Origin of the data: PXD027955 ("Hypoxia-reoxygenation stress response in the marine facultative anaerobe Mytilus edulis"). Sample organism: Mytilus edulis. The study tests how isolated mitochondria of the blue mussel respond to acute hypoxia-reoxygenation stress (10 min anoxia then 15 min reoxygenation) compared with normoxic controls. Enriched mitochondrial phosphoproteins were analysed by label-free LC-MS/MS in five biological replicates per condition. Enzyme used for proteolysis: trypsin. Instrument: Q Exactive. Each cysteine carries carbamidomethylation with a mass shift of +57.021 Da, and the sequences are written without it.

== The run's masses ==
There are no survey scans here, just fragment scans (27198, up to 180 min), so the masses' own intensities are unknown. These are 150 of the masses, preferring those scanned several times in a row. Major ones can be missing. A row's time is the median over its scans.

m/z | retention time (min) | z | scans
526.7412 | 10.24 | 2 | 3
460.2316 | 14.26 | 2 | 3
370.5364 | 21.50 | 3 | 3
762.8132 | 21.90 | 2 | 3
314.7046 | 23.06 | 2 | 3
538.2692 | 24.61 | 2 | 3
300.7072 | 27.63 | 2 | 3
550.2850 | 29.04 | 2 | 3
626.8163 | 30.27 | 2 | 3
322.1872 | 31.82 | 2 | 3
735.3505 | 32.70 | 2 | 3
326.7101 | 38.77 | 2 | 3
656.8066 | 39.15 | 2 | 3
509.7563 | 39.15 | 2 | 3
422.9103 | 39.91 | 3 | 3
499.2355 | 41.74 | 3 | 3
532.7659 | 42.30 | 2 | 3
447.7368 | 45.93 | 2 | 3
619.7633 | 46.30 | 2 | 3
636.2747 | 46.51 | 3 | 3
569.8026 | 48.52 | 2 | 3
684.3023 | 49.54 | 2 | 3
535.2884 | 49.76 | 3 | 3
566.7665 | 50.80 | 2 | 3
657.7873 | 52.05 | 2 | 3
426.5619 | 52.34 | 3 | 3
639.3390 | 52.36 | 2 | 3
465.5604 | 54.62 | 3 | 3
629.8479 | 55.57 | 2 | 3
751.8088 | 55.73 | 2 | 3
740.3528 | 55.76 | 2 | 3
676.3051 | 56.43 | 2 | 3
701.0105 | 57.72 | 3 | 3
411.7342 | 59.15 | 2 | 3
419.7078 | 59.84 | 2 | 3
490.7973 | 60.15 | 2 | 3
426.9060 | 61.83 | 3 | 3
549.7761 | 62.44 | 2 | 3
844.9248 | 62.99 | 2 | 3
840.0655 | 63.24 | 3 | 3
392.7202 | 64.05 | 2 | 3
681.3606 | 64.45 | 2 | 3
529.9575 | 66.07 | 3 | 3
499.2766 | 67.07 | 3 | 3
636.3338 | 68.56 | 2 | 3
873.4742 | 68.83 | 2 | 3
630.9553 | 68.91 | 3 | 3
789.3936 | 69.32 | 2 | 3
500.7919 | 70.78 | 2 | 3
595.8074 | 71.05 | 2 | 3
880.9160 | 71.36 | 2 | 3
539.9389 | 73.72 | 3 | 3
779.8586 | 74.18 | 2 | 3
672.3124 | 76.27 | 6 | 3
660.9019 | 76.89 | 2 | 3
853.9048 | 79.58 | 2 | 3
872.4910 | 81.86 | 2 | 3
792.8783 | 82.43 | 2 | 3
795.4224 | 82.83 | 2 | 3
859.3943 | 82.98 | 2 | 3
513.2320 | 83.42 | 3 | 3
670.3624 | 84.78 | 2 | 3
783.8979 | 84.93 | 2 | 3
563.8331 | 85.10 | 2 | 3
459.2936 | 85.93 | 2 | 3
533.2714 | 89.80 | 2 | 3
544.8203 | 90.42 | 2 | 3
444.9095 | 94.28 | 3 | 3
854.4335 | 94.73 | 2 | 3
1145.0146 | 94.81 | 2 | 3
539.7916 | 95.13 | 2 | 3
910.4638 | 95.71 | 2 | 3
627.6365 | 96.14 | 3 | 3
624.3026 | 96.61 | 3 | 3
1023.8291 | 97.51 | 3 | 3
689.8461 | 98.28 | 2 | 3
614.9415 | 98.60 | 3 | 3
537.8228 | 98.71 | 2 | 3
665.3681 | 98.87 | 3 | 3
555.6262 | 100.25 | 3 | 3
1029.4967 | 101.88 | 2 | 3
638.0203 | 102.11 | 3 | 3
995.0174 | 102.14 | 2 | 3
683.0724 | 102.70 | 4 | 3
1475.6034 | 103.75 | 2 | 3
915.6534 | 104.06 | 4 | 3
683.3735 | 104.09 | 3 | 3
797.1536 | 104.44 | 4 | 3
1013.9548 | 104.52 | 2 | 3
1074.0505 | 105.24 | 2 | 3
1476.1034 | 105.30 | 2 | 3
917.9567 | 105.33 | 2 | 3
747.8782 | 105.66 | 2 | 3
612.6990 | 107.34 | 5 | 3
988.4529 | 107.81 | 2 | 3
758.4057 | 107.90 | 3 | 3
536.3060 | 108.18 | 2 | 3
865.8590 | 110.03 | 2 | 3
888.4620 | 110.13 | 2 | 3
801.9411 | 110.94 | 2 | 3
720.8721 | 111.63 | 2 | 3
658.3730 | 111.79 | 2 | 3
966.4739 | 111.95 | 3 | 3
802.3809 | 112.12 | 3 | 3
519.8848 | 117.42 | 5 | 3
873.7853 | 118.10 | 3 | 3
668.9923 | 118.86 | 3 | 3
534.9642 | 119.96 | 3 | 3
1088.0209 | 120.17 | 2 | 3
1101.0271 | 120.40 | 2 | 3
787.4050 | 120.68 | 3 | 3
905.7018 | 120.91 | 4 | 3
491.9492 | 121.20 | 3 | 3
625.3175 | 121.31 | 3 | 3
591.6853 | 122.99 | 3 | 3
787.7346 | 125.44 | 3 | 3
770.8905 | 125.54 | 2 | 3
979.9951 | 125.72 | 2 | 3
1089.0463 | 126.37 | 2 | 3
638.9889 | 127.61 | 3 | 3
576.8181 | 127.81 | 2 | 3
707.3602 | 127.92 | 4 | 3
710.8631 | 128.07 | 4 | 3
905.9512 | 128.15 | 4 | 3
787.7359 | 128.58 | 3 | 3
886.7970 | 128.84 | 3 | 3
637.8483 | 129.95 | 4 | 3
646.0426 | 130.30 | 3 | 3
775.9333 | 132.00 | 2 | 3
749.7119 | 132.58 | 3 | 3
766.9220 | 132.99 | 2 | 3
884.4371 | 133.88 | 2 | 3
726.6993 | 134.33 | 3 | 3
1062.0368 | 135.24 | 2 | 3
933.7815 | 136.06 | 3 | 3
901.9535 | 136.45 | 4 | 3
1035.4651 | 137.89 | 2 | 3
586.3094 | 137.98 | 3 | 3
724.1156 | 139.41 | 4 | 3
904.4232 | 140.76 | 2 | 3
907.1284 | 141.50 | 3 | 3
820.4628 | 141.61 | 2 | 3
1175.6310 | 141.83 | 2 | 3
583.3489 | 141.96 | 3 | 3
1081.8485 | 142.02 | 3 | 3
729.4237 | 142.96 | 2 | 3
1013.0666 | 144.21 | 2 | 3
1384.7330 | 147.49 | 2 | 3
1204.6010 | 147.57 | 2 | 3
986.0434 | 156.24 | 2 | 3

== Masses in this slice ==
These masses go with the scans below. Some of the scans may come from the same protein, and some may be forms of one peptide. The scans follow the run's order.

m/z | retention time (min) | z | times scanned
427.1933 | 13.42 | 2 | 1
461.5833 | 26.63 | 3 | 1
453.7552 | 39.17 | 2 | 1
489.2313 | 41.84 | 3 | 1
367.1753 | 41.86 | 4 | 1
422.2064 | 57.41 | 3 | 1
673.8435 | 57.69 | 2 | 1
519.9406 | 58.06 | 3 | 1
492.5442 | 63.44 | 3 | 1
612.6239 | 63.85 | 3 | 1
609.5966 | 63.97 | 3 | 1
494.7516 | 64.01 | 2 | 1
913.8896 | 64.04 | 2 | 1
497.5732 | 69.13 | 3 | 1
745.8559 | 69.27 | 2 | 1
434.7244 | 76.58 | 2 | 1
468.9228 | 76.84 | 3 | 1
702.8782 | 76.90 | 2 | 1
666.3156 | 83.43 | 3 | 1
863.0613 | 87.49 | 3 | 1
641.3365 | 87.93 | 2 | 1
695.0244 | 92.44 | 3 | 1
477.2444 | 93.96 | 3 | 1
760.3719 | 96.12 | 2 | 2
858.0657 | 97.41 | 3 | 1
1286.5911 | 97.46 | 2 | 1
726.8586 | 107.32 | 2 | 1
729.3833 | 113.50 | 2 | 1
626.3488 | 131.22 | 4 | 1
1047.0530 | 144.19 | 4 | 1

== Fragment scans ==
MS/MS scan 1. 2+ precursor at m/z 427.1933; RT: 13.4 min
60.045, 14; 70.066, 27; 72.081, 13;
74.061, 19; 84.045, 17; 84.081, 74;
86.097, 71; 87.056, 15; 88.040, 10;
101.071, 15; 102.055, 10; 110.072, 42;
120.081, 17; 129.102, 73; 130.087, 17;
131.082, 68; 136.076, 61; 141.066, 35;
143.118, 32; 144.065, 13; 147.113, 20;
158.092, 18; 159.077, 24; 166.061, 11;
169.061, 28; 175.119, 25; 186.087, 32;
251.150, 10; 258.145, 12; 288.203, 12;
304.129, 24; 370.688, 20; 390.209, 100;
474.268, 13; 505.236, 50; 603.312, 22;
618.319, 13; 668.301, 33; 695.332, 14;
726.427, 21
First choice: ANYDGTGR
Assignment confidence: 99%
Could also be: none in contention
Protein: a variant or close relative of LRP5_6 (MEDL_45091, A0A8S3TL55)
Fragment annotation: 74.061 (T immonium), 87.056 (N immonium), 88.040 (D immonium), 136.076 (Y immonium), 158.092 (a2), 169.061 (b2-NH3), 175.119 (y1), 186.087 (b2), 390.209 (y4), 505.236 (y5), 668.301 (y6)

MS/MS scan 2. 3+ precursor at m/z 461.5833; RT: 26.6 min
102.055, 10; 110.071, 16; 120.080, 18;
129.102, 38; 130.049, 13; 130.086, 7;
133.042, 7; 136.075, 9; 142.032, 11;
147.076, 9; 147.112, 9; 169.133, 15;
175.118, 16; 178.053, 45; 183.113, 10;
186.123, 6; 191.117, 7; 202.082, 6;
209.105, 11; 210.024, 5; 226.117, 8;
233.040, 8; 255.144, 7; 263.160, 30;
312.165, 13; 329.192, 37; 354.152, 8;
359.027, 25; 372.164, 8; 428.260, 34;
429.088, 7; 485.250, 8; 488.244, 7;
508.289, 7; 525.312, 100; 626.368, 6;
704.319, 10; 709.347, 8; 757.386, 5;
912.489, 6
First choice: INKDGTGATPVGPR
Assignment confidence: 90%
Could also be: none in contention
Protein: a variant or close relative of LRP5_6 (MEDL_45091, A0A8S3TL55)
Fragment annotation: 175.118 (y1), 255.144 (y2-NH3), 263.160 (y5 2+), 312.165 (y3-NH3), 329.192 (y3), 428.260 (y4), 508.289 (y5-NH3), 525.312 (y5), 757.386 (b8), 912.489 (y10)

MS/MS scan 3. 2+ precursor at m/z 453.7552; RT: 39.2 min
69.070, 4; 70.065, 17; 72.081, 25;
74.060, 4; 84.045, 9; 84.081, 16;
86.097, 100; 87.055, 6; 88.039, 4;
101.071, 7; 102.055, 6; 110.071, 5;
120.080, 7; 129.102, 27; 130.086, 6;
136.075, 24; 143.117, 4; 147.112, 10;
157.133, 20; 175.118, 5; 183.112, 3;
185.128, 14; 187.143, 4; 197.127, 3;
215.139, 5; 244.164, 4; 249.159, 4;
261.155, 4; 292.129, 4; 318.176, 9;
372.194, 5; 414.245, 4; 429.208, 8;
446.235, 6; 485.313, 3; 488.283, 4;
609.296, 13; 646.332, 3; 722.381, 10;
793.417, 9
First choice: IALYQGNK
Assignment confidence: 99%
Could also be: none in contention
Protein: SYT1 (MEDL_60856, A0A8S3UUU2)
Fragment annotation: 84.045 (Q-NH3 immonium), 84.081 (K-NH3 immonium), 86.097 (L/I immonium), 87.055 (N immonium), 101.071 (Q immonium), 129.102 (y1-H2O), 130.086 (y1-NH3), 136.075 (Y immonium), 147.112 (y1), 157.133 (a2), 185.128 (b2), 261.155 (y2), 292.129 (int YQ), 318.176 (y3), 429.208 (y4-NH3), 446.235 (y4), 609.296 (y5), 722.381 (y6), 793.417 (y7)

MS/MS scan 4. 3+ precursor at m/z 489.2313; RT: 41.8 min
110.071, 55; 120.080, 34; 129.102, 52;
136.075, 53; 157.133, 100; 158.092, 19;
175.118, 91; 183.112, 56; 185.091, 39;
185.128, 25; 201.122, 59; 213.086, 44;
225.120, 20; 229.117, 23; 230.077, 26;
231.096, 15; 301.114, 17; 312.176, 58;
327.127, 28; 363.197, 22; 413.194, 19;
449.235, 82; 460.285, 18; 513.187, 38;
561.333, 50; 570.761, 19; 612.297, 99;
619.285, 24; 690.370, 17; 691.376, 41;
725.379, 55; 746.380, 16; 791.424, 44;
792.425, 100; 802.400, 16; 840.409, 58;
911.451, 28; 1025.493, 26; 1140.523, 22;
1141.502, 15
First choice: LDPDNADIYHHR
Assignment confidence: 99%
Could also be: none in contention
Protein: TOM70 (MEDL_47691, A0A8S3TN41)
Fragment annotation: 110.071 (H immonium), 136.075 (Y immonium), 158.092 (y1-NH3), 175.118 (y1), 185.091 (int DP-CO), 201.122 (a2), 213.086 (int DP), 225.120 (y3 2+), 229.117 (b2), 230.077 (int DN), 301.114 (int DNA), 312.176 (y2), 327.127 (int PDN), 363.197 (y5 2+), 413.194 (y10 3+), 449.235 (y3), 570.761 (y9 2+), 612.297 (y4), 619.285 (y10 2+), 725.379 (y5), 840.409 (y6), 911.451 (y7), 1025.493 (y8), 1140.523 (y9)

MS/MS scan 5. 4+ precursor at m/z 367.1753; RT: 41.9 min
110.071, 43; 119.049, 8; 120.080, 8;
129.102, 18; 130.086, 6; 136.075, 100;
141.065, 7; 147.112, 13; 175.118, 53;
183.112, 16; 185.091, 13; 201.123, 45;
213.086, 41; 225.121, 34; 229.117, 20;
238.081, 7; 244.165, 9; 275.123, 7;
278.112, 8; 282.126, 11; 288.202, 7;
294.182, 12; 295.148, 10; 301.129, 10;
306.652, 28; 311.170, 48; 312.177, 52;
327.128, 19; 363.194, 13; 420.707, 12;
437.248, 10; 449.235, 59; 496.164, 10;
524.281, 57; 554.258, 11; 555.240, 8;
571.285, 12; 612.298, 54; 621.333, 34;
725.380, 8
Same neutral mass as scan 4, at another charge and at about the same time. Shared peaks include scan 4's b2, y1, y2, y3, y3 2+, y4, y5 and y5 2+.
First choice: LDPDNADIYHHR
Assignment confidence: 99%
Could also be: none in contention
Protein: TOM70 (MEDL_47691, A0A8S3TN41)
Fragment annotation: 110.071 (H immonium), 136.075 (Y immonium), 175.118 (y1), 185.091 (int DP-CO), 201.123 (a2), 213.086 (int DP), 225.121 (y3 2+), 229.117 (b2), 275.123 (int HH), 295.148 (y2-NH3), 301.129 (int YH), 306.652 (y4 2+), 312.177 (y2), 327.128 (int PDN), 363.194 (y5 2+), 420.707 (y6 2+), 449.235 (y3), 555.240 (b5), 612.298 (y4), 725.380 (y5)

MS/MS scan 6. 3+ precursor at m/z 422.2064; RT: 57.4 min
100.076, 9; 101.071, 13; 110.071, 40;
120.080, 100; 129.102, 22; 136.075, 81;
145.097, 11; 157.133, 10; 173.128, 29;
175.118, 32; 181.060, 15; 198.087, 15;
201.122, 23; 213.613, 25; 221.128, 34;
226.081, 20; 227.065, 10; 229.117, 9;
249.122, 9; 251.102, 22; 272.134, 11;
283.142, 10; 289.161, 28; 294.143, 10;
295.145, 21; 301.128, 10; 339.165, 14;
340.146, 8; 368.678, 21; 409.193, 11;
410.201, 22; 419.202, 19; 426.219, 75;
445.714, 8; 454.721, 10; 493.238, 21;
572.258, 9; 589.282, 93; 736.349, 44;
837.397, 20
First choice: QDLATFYHNR
Assignment confidence: 99%
Could also be: none in contention
Protein: TOM70 (MEDL_47691, A0A8S3TN41)
Fragment annotation: 101.071 (a1), 110.071 (H immonium), 120.080 (F immonium), 136.075 (Y immonium), 175.118 (y1), 201.122 (int DL-CO), 213.613 (y3 2+), 221.128 (int TF-CO), 226.081 (b2-H2O), 227.065 (b2-NH3), 229.117 (int DL), 249.122 (int TF), 272.134 (y2-NH3), 289.161 (y2), 295.145 (y4 2+), 301.128 (int YH), 339.165 (b3-H2O), 340.146 (b3-NH3), 368.678 (y5 2+), 409.193 (y3-NH3), 410.201 (b4-H2O), 419.202 (y6 2+), 426.219 (y3), 445.714 (y7-H2O 2+), 454.721 (y7 2+), 572.258 (y4-NH3), 589.282 (y4), 736.349 (y5), 837.397 (y6)

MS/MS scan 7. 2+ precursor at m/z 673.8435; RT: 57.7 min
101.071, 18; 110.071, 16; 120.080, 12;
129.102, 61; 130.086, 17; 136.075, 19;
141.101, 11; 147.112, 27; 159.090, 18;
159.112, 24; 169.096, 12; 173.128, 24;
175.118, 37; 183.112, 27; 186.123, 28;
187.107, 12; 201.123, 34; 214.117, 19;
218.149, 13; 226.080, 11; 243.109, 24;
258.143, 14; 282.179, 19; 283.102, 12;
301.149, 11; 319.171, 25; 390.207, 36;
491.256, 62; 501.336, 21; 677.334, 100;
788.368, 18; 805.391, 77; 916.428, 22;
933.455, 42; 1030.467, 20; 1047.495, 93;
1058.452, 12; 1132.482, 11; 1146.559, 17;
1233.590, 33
First choice: ISVNQQWTAGSR
Assignment confidence: 99%
Could also be: none in contention
Protein: Uncharacterized protein (MEDL_42676, A0A8S3T7F4)
Fragment annotation: 101.071 (Q immonium), 159.090 (W immonium), 159.112 (int SV-CO), 169.096 (int SV-H2O), 173.128 (a2), 175.118 (y1), 183.112 (b2-H2O), 186.123 (int VN-CO), 187.107 (int SV), 201.123 (b2), 214.117 (int VN), 243.109 (int NQ), 282.179 (b3-H2O), 301.149 (int SVN), 319.171 (y3), 390.207 (y4), 491.256 (y5), 677.334 (y6), 788.368 (y7-NH3), 805.391 (y7), 916.428 (y8-NH3), 933.455 (y8), 1030.467 (y9-NH3), 1047.495 (y9), 1146.559 (y10), 1233.590 (y11)

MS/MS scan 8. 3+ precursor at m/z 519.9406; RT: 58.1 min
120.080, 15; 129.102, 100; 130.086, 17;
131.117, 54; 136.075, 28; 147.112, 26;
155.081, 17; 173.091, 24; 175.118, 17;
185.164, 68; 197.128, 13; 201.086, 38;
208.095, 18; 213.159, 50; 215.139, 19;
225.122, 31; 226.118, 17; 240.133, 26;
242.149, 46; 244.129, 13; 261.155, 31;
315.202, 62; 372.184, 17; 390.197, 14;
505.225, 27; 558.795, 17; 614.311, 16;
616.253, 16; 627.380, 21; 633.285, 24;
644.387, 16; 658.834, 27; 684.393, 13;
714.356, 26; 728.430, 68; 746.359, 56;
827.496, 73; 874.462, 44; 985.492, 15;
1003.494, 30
First choice: LQAEIEKLQDENK
Assignment confidence: 99%
Could also be: none in contention
Protein: VAPA (MEDL_3446, A0A8S3PYA0)
Fragment annotation: 129.102 (y1-H2O), 130.086 (y1-NH3), 147.112 (y1), 225.122 (b2-NH3), 242.149 (b2), 244.129 (y2-NH3), 261.155 (y2), 372.184 (y3-H2O), 390.197 (y3), 505.225 (y4), 558.795 (y9 2+), 614.311 (y10-H2O 2+), 616.253 (y5-NH3), 633.285 (y5), 658.834 (y11 2+), 714.356 (y12-NH3 2+), 746.359 (y6), 874.462 (y7), 985.492 (y8-H2O), 1003.494 (y8)

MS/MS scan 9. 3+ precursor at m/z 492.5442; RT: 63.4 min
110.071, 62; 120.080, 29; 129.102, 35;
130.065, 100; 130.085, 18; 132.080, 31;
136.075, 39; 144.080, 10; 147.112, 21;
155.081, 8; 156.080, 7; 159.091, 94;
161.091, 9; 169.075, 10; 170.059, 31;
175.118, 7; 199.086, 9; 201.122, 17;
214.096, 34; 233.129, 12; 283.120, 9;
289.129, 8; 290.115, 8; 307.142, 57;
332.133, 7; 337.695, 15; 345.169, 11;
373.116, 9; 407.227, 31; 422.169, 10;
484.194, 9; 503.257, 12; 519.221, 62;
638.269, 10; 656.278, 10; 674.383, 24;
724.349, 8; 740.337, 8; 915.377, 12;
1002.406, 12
First choice: WWTSGAMHPDCK
Assignment confidence: 99%
Could also be: none in contention
Protein: ACAD10 (MEDL_20505, A0A8S3RDY9)
Fragment annotation: 110.071 (H immonium), 129.102 (y1-H2O), 130.085 (y1-NH3), 147.112 (y1), 159.091 (W immonium), 289.129 (y2-H2O), 290.115 (y2-NH3), 307.142 (y2), 345.169 (a2), 373.116 (int PDC), 422.169 (y3), 519.221 (y4), 638.269 (y5-H2O), 656.278 (y5), 915.377 (y8), 1002.406 (y9)

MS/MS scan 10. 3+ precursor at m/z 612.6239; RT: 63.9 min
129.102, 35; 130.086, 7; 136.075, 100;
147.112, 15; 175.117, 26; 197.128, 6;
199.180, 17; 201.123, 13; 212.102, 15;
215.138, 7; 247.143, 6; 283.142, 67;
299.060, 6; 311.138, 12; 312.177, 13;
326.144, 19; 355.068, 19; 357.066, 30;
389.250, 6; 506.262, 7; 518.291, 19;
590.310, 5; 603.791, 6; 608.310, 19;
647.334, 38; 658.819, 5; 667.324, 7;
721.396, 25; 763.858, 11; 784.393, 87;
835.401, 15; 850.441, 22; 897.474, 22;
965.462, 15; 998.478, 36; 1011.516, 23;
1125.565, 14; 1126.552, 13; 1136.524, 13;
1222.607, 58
First choice: FYSSEPNNLHEELTR
Assignment confidence: 99%
Could also be: none in contention
Protein: FERM domain-containing protein (MEDL_12555, A0A8S3QQ08)
Fragment annotation: 136.075 (Y immonium), 175.117 (y1), 197.128 (int LT-H2O), 212.102 (int PN), 215.138 (int LT), 283.142 (a2), 311.138 (b2), 326.144 (int PNN), 389.250 (y3), 506.262 (y8 2+), 518.291 (y4), 647.334 (y5), 667.324 (y11-H2O 2+), 784.393 (y6), 897.474 (y7), 1011.516 (y8), 1125.565 (y9), 1222.607 (y10)

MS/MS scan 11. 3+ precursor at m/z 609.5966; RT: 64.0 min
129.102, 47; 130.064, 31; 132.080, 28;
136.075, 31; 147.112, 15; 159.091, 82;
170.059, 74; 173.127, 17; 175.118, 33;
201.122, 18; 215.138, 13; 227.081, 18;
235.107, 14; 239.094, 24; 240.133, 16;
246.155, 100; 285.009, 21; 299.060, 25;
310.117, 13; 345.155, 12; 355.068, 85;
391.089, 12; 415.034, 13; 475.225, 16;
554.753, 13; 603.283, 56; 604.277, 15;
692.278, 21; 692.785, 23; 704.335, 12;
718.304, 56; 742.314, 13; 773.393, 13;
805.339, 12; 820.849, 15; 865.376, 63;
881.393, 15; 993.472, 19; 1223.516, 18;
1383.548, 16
First choice: WGTVCDDKFDQNDAR
Assignment confidence: 99%
Could also be: none in contention
Protein: DMBT1 (MEDL_49810, A0A8S3U441)
Fragment annotation: 159.091 (W immonium), 173.127 (int TV-CO), 175.118 (y1), 201.122 (int TV), 246.155 (y2), 345.155 (b3), 391.089 (int CDD), 475.225 (y4), 554.753 (y9 2+), 603.283 (y5), 692.278 (y11 2+), 692.785 (y11 2+ isotope), 718.304 (y6), 820.849 (y14 2+), 865.376 (y7), 993.472 (y8), 1223.516 (y10), 1383.548 (y11)

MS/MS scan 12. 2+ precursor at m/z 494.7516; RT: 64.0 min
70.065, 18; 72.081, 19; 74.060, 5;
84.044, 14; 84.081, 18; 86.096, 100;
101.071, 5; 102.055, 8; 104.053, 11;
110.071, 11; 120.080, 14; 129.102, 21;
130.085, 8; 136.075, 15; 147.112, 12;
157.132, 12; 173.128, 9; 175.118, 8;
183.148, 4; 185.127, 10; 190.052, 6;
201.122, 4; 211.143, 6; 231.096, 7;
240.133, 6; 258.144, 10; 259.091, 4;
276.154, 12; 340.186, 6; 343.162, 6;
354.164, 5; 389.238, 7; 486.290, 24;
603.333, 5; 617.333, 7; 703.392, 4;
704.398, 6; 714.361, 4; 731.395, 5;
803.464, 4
First choice: EEIMPLEK
Assignment confidence: 99%
Could also be: none in contention
Protein: ACAD10 (MEDL_20505, A0A8S3RDY9)
Fragment annotation: 70.065 (P immonium), 84.044 (E-H2O immonium), 84.081 (K-NH3 immonium), 86.096 (L/I immonium), 102.055 (a1), 104.053 (M immonium), 129.102 (y1-H2O), 130.085 (y1-NH3), 147.112 (y1), 183.148 (int PL-CO), 211.143 (int PL), 231.096 (a2), 258.144 (y2-H2O), 259.091 (b2), 276.154 (y2), 340.186 (int PLE), 354.164 (b3-H2O), 389.238 (y3), 486.290 (y4), 617.333 (y5)

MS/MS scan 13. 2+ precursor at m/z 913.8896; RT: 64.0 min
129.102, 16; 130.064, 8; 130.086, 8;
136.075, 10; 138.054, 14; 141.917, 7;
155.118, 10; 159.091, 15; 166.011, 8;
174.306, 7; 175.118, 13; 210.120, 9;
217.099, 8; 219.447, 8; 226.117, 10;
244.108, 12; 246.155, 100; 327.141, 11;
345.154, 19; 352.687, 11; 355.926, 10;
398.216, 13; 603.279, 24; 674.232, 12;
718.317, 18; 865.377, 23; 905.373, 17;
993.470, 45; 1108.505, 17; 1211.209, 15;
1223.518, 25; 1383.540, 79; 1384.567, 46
Same neutral mass as scan 11, in a different charge state and at about the same time. The peaks in common include scan 11's y1, y2, y5, y6, y7, y8, y10 and y11.
First choice: WGTVCDDKFDQNDAR
Assignment confidence: 99%
Could also be: none in contention
Protein: DMBT1 (MEDL_49810, A0A8S3U441)
Fragment annotation: 159.091 (W immonium), 175.118 (y1), 244.108 (b2), 246.155 (y2), 327.141 (b3-H2O), 345.154 (b3), 603.279 (y5), 718.317 (y6), 865.377 (y7), 905.373 (precursor-NH3 2+), 993.470 (y8), 1108.505 (y9), 1223.518 (y10), 1383.540 (y11)

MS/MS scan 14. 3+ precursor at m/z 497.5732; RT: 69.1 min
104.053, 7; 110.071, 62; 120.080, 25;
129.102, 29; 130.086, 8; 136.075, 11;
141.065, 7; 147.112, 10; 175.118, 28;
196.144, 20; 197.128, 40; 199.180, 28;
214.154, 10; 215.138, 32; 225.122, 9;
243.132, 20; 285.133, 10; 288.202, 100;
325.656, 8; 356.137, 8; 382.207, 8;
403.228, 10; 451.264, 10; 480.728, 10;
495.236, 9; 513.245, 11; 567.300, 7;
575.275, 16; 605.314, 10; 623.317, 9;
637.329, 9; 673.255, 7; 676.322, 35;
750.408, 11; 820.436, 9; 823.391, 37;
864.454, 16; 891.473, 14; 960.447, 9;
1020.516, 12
First choice: QLASMHFTGDDIR
Assignment confidence: 99%
Could also be: none in contention
Protein: LRP5_6 (MEDL_45091, A0A8S3TL55)
Fragment annotation: 104.053 (M immonium), 110.071 (H immonium), 120.080 (F immonium), 175.118 (y1), 214.154 (a2), 225.122 (b2-NH3), 285.133 (int HF), 288.202 (y2), 325.656 (b6-H2O 2+), 356.137 (int SMH), 382.207 (b4-H2O), 403.228 (y3), 480.728 (y8 2+), 513.245 (b5-H2O), 575.275 (y5), 676.322 (y6), 823.391 (y7), 960.447 (y8)

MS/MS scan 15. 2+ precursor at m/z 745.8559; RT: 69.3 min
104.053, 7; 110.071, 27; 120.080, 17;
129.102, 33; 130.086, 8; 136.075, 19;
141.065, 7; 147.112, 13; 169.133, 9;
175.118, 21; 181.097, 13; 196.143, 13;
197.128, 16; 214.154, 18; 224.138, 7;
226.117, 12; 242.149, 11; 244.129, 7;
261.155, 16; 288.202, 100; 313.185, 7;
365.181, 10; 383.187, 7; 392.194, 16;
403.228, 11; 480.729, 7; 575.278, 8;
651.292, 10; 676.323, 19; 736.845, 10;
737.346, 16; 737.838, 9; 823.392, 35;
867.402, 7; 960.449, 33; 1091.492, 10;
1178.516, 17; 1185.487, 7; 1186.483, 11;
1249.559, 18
The same neutral mass as scan 14, in a different charge state and at about the same time. The peaks in common include that scan's y1, y2, y3, y5, y6, y7, y8 and y8 2+.
First choice: QLASMHFTGDDIR
Assignment confidence: 99%
Could also be: none in contention
Protein: LRP5_6 (MEDL_45091, A0A8S3TL55)
Fragment annotation: 104.053 (M immonium), 110.071 (H immonium), 120.080 (F immonium), 175.118 (y1), 214.154 (a2), 224.138 (b2-H2O), 242.149 (b2), 288.202 (y2), 313.185 (b3), 383.187 (b4-NH3), 403.228 (y3), 480.729 (y8 2+), 575.278 (y5), 651.292 (b6-NH3), 676.323 (y6), 736.845 (precursor-H2O 2+), 737.346 (precursor-NH3 2+), 823.392 (y7), 960.449 (y8), 1091.492 (y9), 1178.516 (y10), 1185.487 (b11-H2O), 1186.483 (b11-NH3), 1249.559 (y11)

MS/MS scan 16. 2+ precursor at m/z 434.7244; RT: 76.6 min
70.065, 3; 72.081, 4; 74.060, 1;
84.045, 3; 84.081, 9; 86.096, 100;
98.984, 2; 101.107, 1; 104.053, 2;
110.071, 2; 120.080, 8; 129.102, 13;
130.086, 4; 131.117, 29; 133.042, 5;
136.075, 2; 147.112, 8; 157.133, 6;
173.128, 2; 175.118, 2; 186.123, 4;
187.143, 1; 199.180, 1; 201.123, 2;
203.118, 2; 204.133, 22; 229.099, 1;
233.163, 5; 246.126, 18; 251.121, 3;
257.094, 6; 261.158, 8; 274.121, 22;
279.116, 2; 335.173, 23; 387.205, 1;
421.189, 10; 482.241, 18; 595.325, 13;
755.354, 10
First choice: LCIFMGK
Assignment confidence: 99%
Could also be: none in contention
Protein: ACAD10 (MEDL_20505, A0A8S3RDY9)
Fragment annotation: 84.081 (K-NH3 immonium), 86.096 (L/I immonium), 101.107 (K immonium), 104.053 (M immonium), 120.080 (F immonium), 129.102 (y1-H2O), 130.086 (y1-NH3), 133.042 (C(cam) immonium), 147.112 (y1), 186.123 (y2-H2O), 204.133 (y2), 233.163 (int IF-CO), 246.126 (a2), 251.121 (int FM-CO), 261.158 (int IF), 274.121 (b2), 279.116 (int FM), 335.173 (y3), 387.205 (b3), 421.189 (int CIF), 482.241 (y4), 595.325 (y5), 755.354 (y6)

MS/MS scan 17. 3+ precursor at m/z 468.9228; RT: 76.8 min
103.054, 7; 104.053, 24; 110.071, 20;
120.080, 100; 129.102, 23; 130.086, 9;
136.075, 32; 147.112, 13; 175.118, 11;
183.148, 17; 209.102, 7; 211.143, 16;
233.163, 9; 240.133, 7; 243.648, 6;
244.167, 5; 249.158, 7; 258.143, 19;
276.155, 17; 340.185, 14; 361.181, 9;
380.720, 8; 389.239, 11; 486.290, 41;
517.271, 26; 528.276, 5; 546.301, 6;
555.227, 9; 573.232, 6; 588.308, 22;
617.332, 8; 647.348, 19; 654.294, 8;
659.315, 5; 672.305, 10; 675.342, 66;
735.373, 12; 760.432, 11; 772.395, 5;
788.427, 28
Relative to scan 12, the neutral mass is about 416.26 Da heavier. Recurring here: that scan's y1, y2, y3, y4 and y5. Moved by the same mass: that scan's b2 to 675.342 (b5 here).
First choice: FIREEIMPLEK
Assignment confidence: 99%
Could also be: none in contention
Protein: ACAD10 (MEDL_20505, A0A8S3RDY9)
Fragment annotation: 104.053 (M immonium), 120.080 (F immonium), 129.102 (y1-H2O), 130.086 (y1-NH3), 147.112 (y1), 183.148 (int PL-CO), 211.143 (int PL), 233.163 (a2), 243.648 (y4 2+), 258.143 (y2-H2O), 276.155 (y2), 340.185 (int PLE), 389.239 (y3), 486.290 (y4), 528.276 (int IREE), 546.301 (b4), 617.332 (y5), 647.348 (a5), 675.342 (b5), 760.432 (a6), 788.427 (b6)

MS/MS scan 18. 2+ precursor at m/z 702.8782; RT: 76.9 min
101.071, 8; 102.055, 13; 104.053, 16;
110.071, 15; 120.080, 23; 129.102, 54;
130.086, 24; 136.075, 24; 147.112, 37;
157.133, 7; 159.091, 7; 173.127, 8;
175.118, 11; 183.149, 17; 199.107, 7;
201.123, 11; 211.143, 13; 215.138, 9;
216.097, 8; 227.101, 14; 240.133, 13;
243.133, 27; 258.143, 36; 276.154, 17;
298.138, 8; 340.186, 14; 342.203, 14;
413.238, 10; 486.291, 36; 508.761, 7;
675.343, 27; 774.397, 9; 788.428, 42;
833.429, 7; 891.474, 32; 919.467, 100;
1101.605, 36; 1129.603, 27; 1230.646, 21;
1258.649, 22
The same neutral mass as scan 17, at another charge and at about the same time. Shared peaks include that scan's b5, b6, y1, y2 and y4.
First choice: FIREEIMPLEK
Assignment confidence: 99%
Could also be: none in contention
Protein: ACAD10 (MEDL_20505, A0A8S3RDY9)
Fragment annotation: 102.055 (E immonium), 104.053 (M immonium), 120.080 (F immonium), 129.102 (y1-H2O), 130.086 (y1-NH3), 147.112 (y1), 183.149 (int PL-CO), 211.143 (int PL), 215.138 (int EI-CO), 243.133 (int EI), 258.143 (y2-H2O), 276.154 (y2), 340.186 (int PLE), 486.291 (y4), 508.761 (b8 2+), 675.343 (b5), 788.428 (b6), 891.474 (a7), 919.467 (b7), 1101.605 (a9), 1129.603 (b9), 1230.646 (a10), 1258.649 (b10)

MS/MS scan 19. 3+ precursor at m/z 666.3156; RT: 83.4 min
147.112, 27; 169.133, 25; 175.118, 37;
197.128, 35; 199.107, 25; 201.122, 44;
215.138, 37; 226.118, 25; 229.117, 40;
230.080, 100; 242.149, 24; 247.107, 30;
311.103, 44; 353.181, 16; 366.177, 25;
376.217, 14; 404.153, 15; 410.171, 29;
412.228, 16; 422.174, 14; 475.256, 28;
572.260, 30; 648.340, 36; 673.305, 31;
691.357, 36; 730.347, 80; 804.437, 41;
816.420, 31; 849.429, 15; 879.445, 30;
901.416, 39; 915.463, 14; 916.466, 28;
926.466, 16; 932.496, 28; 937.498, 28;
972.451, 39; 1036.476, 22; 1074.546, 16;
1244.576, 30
First choice: YM[Oxidation]VLDLGGGTADITCHQK at M+2
Assignment confidence: 99%
Could also be: none in contention
Protein: Uncharacterized protein (MEDL_42676, A0A8S3T7F4)
Fragment annotation: 147.112 (y1), 247.107 (b2-CH4SO), 311.103 (b2), 410.171 (b3), 412.228 (y3), 572.260 (y4), 673.305 (y5), 901.416 (y7), 972.451 (y8)

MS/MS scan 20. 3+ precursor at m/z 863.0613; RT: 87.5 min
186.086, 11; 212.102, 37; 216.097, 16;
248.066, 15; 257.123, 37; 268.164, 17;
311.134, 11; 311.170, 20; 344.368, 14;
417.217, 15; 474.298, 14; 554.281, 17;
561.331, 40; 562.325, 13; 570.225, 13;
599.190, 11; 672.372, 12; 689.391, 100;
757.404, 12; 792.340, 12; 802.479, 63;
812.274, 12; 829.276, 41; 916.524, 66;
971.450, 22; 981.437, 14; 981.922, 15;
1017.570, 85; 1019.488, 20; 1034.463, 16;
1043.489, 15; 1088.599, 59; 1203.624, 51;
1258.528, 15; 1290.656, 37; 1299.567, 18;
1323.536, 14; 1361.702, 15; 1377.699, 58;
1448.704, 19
First choice: SCFGM[Oxidation]TEPNVASSDATNIQSSIVR
Assignment confidence: 99%
Could also be: none in contention
Protein: ACAD10 (MEDL_20505, A0A8S3RDY9)
Fragment annotation: 212.102 (int PN), 216.097 (int TN), 248.066 (b2), 311.170 (int PNV), 474.298 (y4), 561.331 (y5), 599.190 (b5), 672.372 (y6-NH3), 689.391 (y6), 802.479 (y7), 829.276 (b7), 916.524 (y8), 1017.570 (y9), 1088.599 (y10), 1203.624 (y11), 1290.656 (y12), 1377.699 (y13), 1448.704 (y14)

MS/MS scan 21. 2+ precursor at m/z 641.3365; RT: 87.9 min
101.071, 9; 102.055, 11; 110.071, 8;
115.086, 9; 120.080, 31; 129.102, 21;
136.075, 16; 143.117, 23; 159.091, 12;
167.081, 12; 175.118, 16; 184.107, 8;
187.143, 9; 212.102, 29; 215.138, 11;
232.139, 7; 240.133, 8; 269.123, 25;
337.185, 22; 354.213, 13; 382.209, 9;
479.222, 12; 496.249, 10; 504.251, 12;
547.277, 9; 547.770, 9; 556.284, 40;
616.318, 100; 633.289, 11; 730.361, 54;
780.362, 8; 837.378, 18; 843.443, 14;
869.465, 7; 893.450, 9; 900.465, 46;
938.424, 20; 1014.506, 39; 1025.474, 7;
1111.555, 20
First choice: GLPNGLNPWTGR
Assignment confidence: 99%
Could also be: none in contention
Protein: Chitin-binding type-2 domain-containing protein (MEDL_1454, A0A8S3PRA8)
Fragment annotation: 143.117 (a2), 159.091 (W immonium), 175.118 (y1), 184.107 (int PN-CO), 212.102 (int PN), 232.139 (y2), 269.123 (int PNG), 354.213 (a4), 382.209 (b4), 496.249 (int PNGLN), 547.277 (y10-H2O 2+), 547.770 (y10-NH3 2+), 556.284 (y10 2+), 616.318 (y5), 730.361 (y6), 843.443 (y7), 900.465 (y8), 1014.506 (y9), 1111.555 (y10)

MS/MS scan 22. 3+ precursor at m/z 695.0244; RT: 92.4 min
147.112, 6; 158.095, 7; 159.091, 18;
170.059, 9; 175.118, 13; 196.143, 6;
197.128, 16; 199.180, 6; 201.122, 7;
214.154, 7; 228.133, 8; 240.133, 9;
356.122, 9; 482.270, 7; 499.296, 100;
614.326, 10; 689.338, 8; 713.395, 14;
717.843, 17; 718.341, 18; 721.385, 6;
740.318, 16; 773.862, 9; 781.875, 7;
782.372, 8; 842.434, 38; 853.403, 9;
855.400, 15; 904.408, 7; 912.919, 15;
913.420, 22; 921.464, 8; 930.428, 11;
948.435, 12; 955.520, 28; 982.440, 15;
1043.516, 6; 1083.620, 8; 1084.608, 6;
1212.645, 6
First choice: QLDTNADLEKIEVDPINR
Assignment confidence: 99%
Could also be: none in contention
Protein: LRP5_6 (MEDL_45091, A0A8S3TL55)
Fragment annotation: 158.095 (y1-NH3), 175.118 (y1), 214.154 (a2), 228.133 (int IN), 482.270 (y4-NH3), 499.296 (y4), 614.326 (y5), 689.338 (precursor-NH3 3+), 713.395 (y6), 740.318 (b7-H2O), 842.434 (y7), 853.403 (b8-H2O), 921.464 (y16 2+), 955.520 (y8), 982.440 (b9-H2O), 1083.620 (y9), 1212.645 (y10)

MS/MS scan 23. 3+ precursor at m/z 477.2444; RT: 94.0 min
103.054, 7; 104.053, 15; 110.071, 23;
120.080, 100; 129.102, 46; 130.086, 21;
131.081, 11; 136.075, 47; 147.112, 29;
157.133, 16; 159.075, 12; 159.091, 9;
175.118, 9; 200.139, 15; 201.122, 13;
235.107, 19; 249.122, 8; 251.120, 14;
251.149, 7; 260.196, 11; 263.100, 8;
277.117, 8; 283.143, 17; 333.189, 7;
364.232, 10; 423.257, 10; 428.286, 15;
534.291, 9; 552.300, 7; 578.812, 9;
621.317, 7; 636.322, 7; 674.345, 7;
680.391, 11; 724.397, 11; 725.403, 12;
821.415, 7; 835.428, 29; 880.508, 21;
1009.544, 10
First choice: TGDFESLKEYLK
Assignment confidence: 75%
Could also be: none in contention
Fragment annotation: 120.080 (F immonium), 129.102 (y1-H2O), 130.086 (y1-NH3), 131.081 (a2), 136.075 (Y immonium), 147.112 (y1), 159.075 (b2), 201.122 (int SL), 235.107 (int DF-CO), 249.122 (int FE-CO), 260.196 (y2), 263.100 (int DF), 277.117 (int FE), 423.257 (y3), 534.291 (y4-H2O), 552.300 (y4), 578.812 (y9 2+), 636.322 (y10 2+), 680.391 (y5), 880.508 (y7), 1009.544 (y8)

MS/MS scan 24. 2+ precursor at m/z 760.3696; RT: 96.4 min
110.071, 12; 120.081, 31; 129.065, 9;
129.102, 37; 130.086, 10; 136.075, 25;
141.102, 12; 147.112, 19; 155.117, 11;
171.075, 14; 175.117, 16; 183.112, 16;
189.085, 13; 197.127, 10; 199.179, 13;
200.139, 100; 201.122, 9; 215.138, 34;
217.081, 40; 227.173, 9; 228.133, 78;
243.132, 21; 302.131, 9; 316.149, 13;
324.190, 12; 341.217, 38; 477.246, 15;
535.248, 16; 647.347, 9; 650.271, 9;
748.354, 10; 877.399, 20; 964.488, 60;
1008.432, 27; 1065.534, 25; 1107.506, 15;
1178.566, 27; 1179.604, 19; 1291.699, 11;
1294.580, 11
First choice: ELVAVMNLDGSSER
Assignment confidence: 90%
Could also be: none in contention
Protein: LRP5_6 (MEDL_45091, A0A8S3TL55)
Fragment annotation: 175.117 (y1), 215.138 (a2), 243.132 (b2), 324.190 (b3-H2O), 535.248 (y5), 650.271 (y6), 877.399 (y8), 1008.432 (y9), 1107.506 (y10), 1178.566 (y11)

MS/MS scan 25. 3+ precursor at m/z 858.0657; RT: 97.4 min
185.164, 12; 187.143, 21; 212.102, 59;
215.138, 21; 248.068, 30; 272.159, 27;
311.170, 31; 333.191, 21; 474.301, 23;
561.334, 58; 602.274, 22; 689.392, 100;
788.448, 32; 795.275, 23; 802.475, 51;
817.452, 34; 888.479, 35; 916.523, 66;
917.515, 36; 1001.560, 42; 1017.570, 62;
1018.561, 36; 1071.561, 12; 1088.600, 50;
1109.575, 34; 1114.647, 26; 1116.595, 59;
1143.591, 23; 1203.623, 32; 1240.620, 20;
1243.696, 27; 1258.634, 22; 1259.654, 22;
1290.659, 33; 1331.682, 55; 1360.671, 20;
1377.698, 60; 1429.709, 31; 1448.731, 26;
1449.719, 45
First choice: SCFGMTEPNVASSDATNIQSSIVR at M+1
Assignment confidence: 95%
Could also be: none in contention
Protein: ACAD10 (MEDL_20505, A0A8S3RDY9)
Fragment annotation: 212.102 (int PN), 248.068 (b2), 311.170 (int PNV), 474.301 (y4), 561.334 (y5), 689.392 (y6), 795.275 (b7-H2O), 802.475 (y7), 916.523 (y8), 1017.570 (y9), 1071.561 (y10-NH3), 1088.600 (y10), 1203.623 (y11), 1290.659 (y12), 1360.671 (y13-NH3), 1377.698 (y13), 1448.731 (y14)

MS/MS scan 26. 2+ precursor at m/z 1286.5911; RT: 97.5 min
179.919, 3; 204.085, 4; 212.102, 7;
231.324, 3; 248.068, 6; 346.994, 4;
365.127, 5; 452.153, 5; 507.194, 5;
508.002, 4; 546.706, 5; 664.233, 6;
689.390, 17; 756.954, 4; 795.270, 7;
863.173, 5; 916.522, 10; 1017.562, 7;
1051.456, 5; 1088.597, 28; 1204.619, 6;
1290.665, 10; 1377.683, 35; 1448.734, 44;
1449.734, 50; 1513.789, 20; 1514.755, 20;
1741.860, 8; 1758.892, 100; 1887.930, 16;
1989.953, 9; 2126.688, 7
First choice: SCFGMTEPNVASSDATNIQSSIVR at M+1
Assignment confidence: 90%
Could also be: none in contention
Protein: ACAD10 (MEDL_20505, A0A8S3RDY9)
Fragment annotation: 212.102 (int PN), 248.068 (b2), 365.127 (int CFG), 452.153 (b4), 689.390 (y6), 795.270 (b7-H2O), 916.522 (y8), 1017.562 (y9), 1088.597 (y10), 1290.665 (y12), 1377.683 (y13), 1448.734 (y14), 1449.734 (y14 isotope), 1741.860 (y17-NH3), 1758.892 (y17), 1887.930 (y18)

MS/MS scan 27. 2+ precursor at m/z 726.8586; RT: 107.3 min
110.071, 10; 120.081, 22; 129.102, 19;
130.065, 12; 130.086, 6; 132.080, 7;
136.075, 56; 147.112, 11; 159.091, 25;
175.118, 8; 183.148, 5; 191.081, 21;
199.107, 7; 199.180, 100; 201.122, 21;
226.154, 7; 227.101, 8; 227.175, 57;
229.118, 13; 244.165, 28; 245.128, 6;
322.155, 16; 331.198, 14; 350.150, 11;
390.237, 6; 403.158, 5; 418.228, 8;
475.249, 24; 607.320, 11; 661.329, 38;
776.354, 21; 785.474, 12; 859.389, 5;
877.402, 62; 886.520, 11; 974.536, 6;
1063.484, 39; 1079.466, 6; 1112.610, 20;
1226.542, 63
First choice: IIYWTDWGSSPK
Assignment confidence: 99%
Could also be: none in contention
Protein: LRP5_6 (MEDL_45091, A0A8S3TL55)
Fragment annotation: 129.102 (y1-H2O), 130.086 (y1-NH3), 136.075 (Y immonium), 147.112 (y1), 159.091 (W immonium), 199.180 (a2), 226.154 (y2-H2O), 227.175 (b2), 244.165 (y2), 322.155 (int YW-CO), 331.198 (y3), 350.150 (int YW), 390.237 (b3), 403.158 (int WTD), 418.228 (y4), 475.249 (y5), 661.329 (y6), 776.354 (y7), 859.389 (y8-H2O), 877.402 (y8), 1063.484 (y9), 1226.542 (y10)

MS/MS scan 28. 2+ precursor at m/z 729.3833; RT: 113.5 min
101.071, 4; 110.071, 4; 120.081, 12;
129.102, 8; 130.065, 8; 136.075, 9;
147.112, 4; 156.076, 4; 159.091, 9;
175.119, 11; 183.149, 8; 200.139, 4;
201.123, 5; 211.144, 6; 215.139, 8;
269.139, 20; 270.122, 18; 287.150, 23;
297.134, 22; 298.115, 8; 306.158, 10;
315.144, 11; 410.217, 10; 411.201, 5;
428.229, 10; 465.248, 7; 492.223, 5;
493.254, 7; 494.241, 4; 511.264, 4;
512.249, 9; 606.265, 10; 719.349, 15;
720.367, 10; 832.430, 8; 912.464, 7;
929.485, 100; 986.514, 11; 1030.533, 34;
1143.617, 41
First choice: QWLTPLLNGEMR
Assignment confidence: 99%
Could also be: none in contention
Protein: a variant or close relative of ACAD10 (MEDL_20505, A0A8S3RDY9)
Fragment annotation: 101.071 (a1), 159.091 (W immonium), 175.119 (y1), 183.149 (int PL-CO), 211.144 (int PL), 215.139 (int LT), 287.150 (a2), 297.134 (b2-H2O), 298.115 (b2-NH3), 306.158 (y2), 315.144 (b2), 410.217 (b3-H2O), 411.201 (b3-NH3), 428.229 (b3), 465.248 (y8 2+), 492.223 (y4), 511.264 (b4-H2O), 512.249 (b4-NH3), 606.265 (y5), 719.349 (y6), 832.430 (y7), 912.464 (y8-NH3), 929.485 (y8), 1030.533 (y9), 1143.617 (y10)

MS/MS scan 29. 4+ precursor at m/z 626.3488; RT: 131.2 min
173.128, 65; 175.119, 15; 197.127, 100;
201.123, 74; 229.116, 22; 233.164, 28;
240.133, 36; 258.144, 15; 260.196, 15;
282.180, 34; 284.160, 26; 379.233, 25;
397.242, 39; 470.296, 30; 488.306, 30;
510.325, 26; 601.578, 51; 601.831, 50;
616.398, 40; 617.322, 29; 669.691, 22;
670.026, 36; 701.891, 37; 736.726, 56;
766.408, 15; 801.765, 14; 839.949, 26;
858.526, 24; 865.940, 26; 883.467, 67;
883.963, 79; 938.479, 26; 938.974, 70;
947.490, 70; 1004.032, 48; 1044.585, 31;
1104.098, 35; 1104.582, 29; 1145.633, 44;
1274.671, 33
First choice: VPVSLIQSFEKETGEEIKEVIK
Assignment confidence: 99%
Could also be: none in contention
Protein: Uncharacterized protein (MEDL_42676, A0A8S3T7F4)
Fragment annotation: 173.128 (int SL-CO), 197.127 (b2), 201.123 (int SL), 229.116 (int EV), 240.133 (int EK-H2O), 258.144 (int EK), 260.196 (y2), 284.160 (int PVS), 397.242 (int PVSL), 470.296 (y4-H2O), 488.306 (y4), 510.325 (int PVSLI), 601.578 (y21 4+), 601.831 (y21 4+ isotope), 616.398 (y5), 669.691 (y17 3+), 670.026 (y17 3+ isotope), 701.891 (y12 2+), 766.408 (y13 2+), 801.765 (y21 3+), 839.949 (y14 2+), 858.526 (y7), 883.467 (y15 2+), 883.963 (y15 2+ isotope), 938.479 (y16-H2O 2+), 938.974 (y16-NH3 2+), 947.490 (y16 2+), 1004.032 (y17 2+), 1044.585 (y9), 1104.098 (y19 2+), 1145.633 (y10), 1274.671 (y11)

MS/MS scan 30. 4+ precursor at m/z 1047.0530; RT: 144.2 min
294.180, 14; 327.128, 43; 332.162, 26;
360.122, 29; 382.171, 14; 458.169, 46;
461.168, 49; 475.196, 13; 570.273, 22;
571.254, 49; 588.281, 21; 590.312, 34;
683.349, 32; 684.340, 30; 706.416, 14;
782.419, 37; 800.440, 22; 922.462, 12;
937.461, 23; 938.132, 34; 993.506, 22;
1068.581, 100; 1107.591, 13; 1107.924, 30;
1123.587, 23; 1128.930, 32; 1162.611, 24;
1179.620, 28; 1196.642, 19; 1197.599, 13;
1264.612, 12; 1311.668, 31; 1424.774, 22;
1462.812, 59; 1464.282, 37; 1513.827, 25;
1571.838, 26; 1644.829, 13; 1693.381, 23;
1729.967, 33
First choice: QQSMILVPM[Oxidation]DTPGVTIVRPLTVFGYLDQPAGHAEVLFK at M+1
Assignment confidence: 85%
Could also be: none in contention
Protein: ACAD10 (MEDL_20505, A0A8S3RDY9)
Fragment annotation: 294.180 (y2), 327.128 (b3-NH3), 332.162 (int SMI), 360.122 (int PM[Oxidation]D), 458.169 (b4-NH3), 461.168 (int PM[Oxidation]DT), 475.196 (b4), 570.273 (b5-H2O), 571.254 (b5-NH3), 588.281 (b5), 590.312 (y11-NH3 2+), 683.349 (b6-H2O), 684.340 (b6-NH3), 706.416 (y6), 782.419 (b7-H2O), 800.440 (b7), 937.461 (y17-NH3 2+), 1068.581 (y10), 1128.930 (y31 3+), 1179.620 (y21 2+), 1196.642 (y11), 1311.668 (y12), 1424.774 (y13), 1462.812 (y27 2+), 1644.829 (y15)

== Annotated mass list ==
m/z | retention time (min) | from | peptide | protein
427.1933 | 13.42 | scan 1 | ANYDGTGR | a variant or close relative of LRP5_6 (A0A8S3TL55)
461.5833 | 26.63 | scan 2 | INKDGTGATPVGPR | a variant or close relative of LRP5_6 (A0A8S3TL55)
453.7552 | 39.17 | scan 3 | IALYQGNK | SYT1 (A0A8S3UUU2)
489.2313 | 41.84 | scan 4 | LDPDNADIYHHR | TOM70 (A0A8S3TN41)
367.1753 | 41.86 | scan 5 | LDPDNADIYHHR | TOM70 (A0A8S3TN41)
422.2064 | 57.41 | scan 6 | QDLATFYHNR | TOM70 (A0A8S3TN41)
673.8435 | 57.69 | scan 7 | ISVNQQWTAGSR | Uncharacterized protein (A0A8S3T7F4)
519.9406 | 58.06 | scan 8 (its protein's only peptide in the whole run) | LQAEIEKLQDENK | VAPA (A0A8S3PYA0) (rests on one peptide)
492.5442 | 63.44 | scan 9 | WWTSGAMHPDCK | ACAD10 (A0A8S3RDY9)
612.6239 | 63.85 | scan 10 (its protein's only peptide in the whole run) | FYSSEPNNLHEELTR | FERM domain-containing protein (A0A8S3QQ08) (rests on one peptide)
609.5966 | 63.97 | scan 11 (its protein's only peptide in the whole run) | WGTVCDDKFDQNDAR | DMBT1 (A0A8S3U441) (rests on one peptide)
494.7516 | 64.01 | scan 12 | EEIMPLEK | ACAD10 (A0A8S3RDY9)
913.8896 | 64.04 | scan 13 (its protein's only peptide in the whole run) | WGTVCDDKFDQNDAR | DMBT1 (A0A8S3U441) (rests on one peptide)
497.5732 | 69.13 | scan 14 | QLASMHFTGDDIR | LRP5_6 (A0A8S3TL55)
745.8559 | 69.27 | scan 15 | QLASMHFTGDDIR | LRP5_6 (A0A8S3TL55)
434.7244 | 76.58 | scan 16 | LCIFMGK | ACAD10 (A0A8S3RDY9)
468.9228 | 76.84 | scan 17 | FIREEIMPLEK | ACAD10 (A0A8S3RDY9)
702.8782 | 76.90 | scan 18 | FIREEIMPLEK | ACAD10 (A0A8S3RDY9)
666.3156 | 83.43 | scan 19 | YM[Oxidation]VLDLGGGTADITCHQK at M+2 | Uncharacterized protein (A0A8S3T7F4)
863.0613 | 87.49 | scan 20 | SCFGM[Oxidation]TEPNVASSDATNIQSSIVR | ACAD10 (A0A8S3RDY9)
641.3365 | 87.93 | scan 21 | GLPNGLNPWTGR | Chitin-binding type-2 domain-containing protein (A0A8S3PRA8)
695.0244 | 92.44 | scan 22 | QLDTNADLEKIEVDPINR | LRP5_6 (A0A8S3TL55)
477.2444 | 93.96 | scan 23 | TGDFESLKEYLK (uncertain) | -
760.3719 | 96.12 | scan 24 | ELVAVMNLDGSSER | LRP5_6 (A0A8S3TL55)
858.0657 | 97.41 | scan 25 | SCFGMTEPNVASSDATNIQSSIVR at M+1 | ACAD10 (A0A8S3RDY9)
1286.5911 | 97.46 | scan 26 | SCFGMTEPNVASSDATNIQSSIVR at M+1 | ACAD10 (A0A8S3RDY9)
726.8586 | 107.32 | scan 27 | IIYWTDWGSSPK | LRP5_6 (A0A8S3TL55)
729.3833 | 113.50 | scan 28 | QWLTPLLNGEMR | a variant or close relative of ACAD10 (A0A8S3RDY9)
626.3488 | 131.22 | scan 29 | VPVSLIQSFEKETGEEIKEVIK | Uncharacterized protein (A0A8S3T7F4)
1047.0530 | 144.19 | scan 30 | QQSMILVPM[Oxidation]DTPGVTIVRPLTVFGYLDQPAGHAEVLFK at M+1 | ACAD10 (A0A8S3RDY9)

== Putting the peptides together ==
- Scans 1, 2, 14, 15, 22, 24 and 27: 6 peptides of LRP5_6 (MEDL_45091, A0A8S3TL55) or of its close relatives.
- Scans 4, 5 and 6: 2 peptides of TOM70 (MEDL_47691, A0A8S3TN41). These scans cover residues 71-80 and 314-325 of its 445 residues.
- Scans 7, 19 and 29: 3 peptides of Uncharacterized protein (MEDL_42676, A0A8S3T7F4). These scans cover residues 37-48, 225-242 and 318-339 of its 580 residues.
- Scans 9, 12, 16, 17, 18, 20, 25, 26, 28 and 30: 7 peptides of ACAD10 (MEDL_20505, A0A8S3RDY9) or of its close relatives.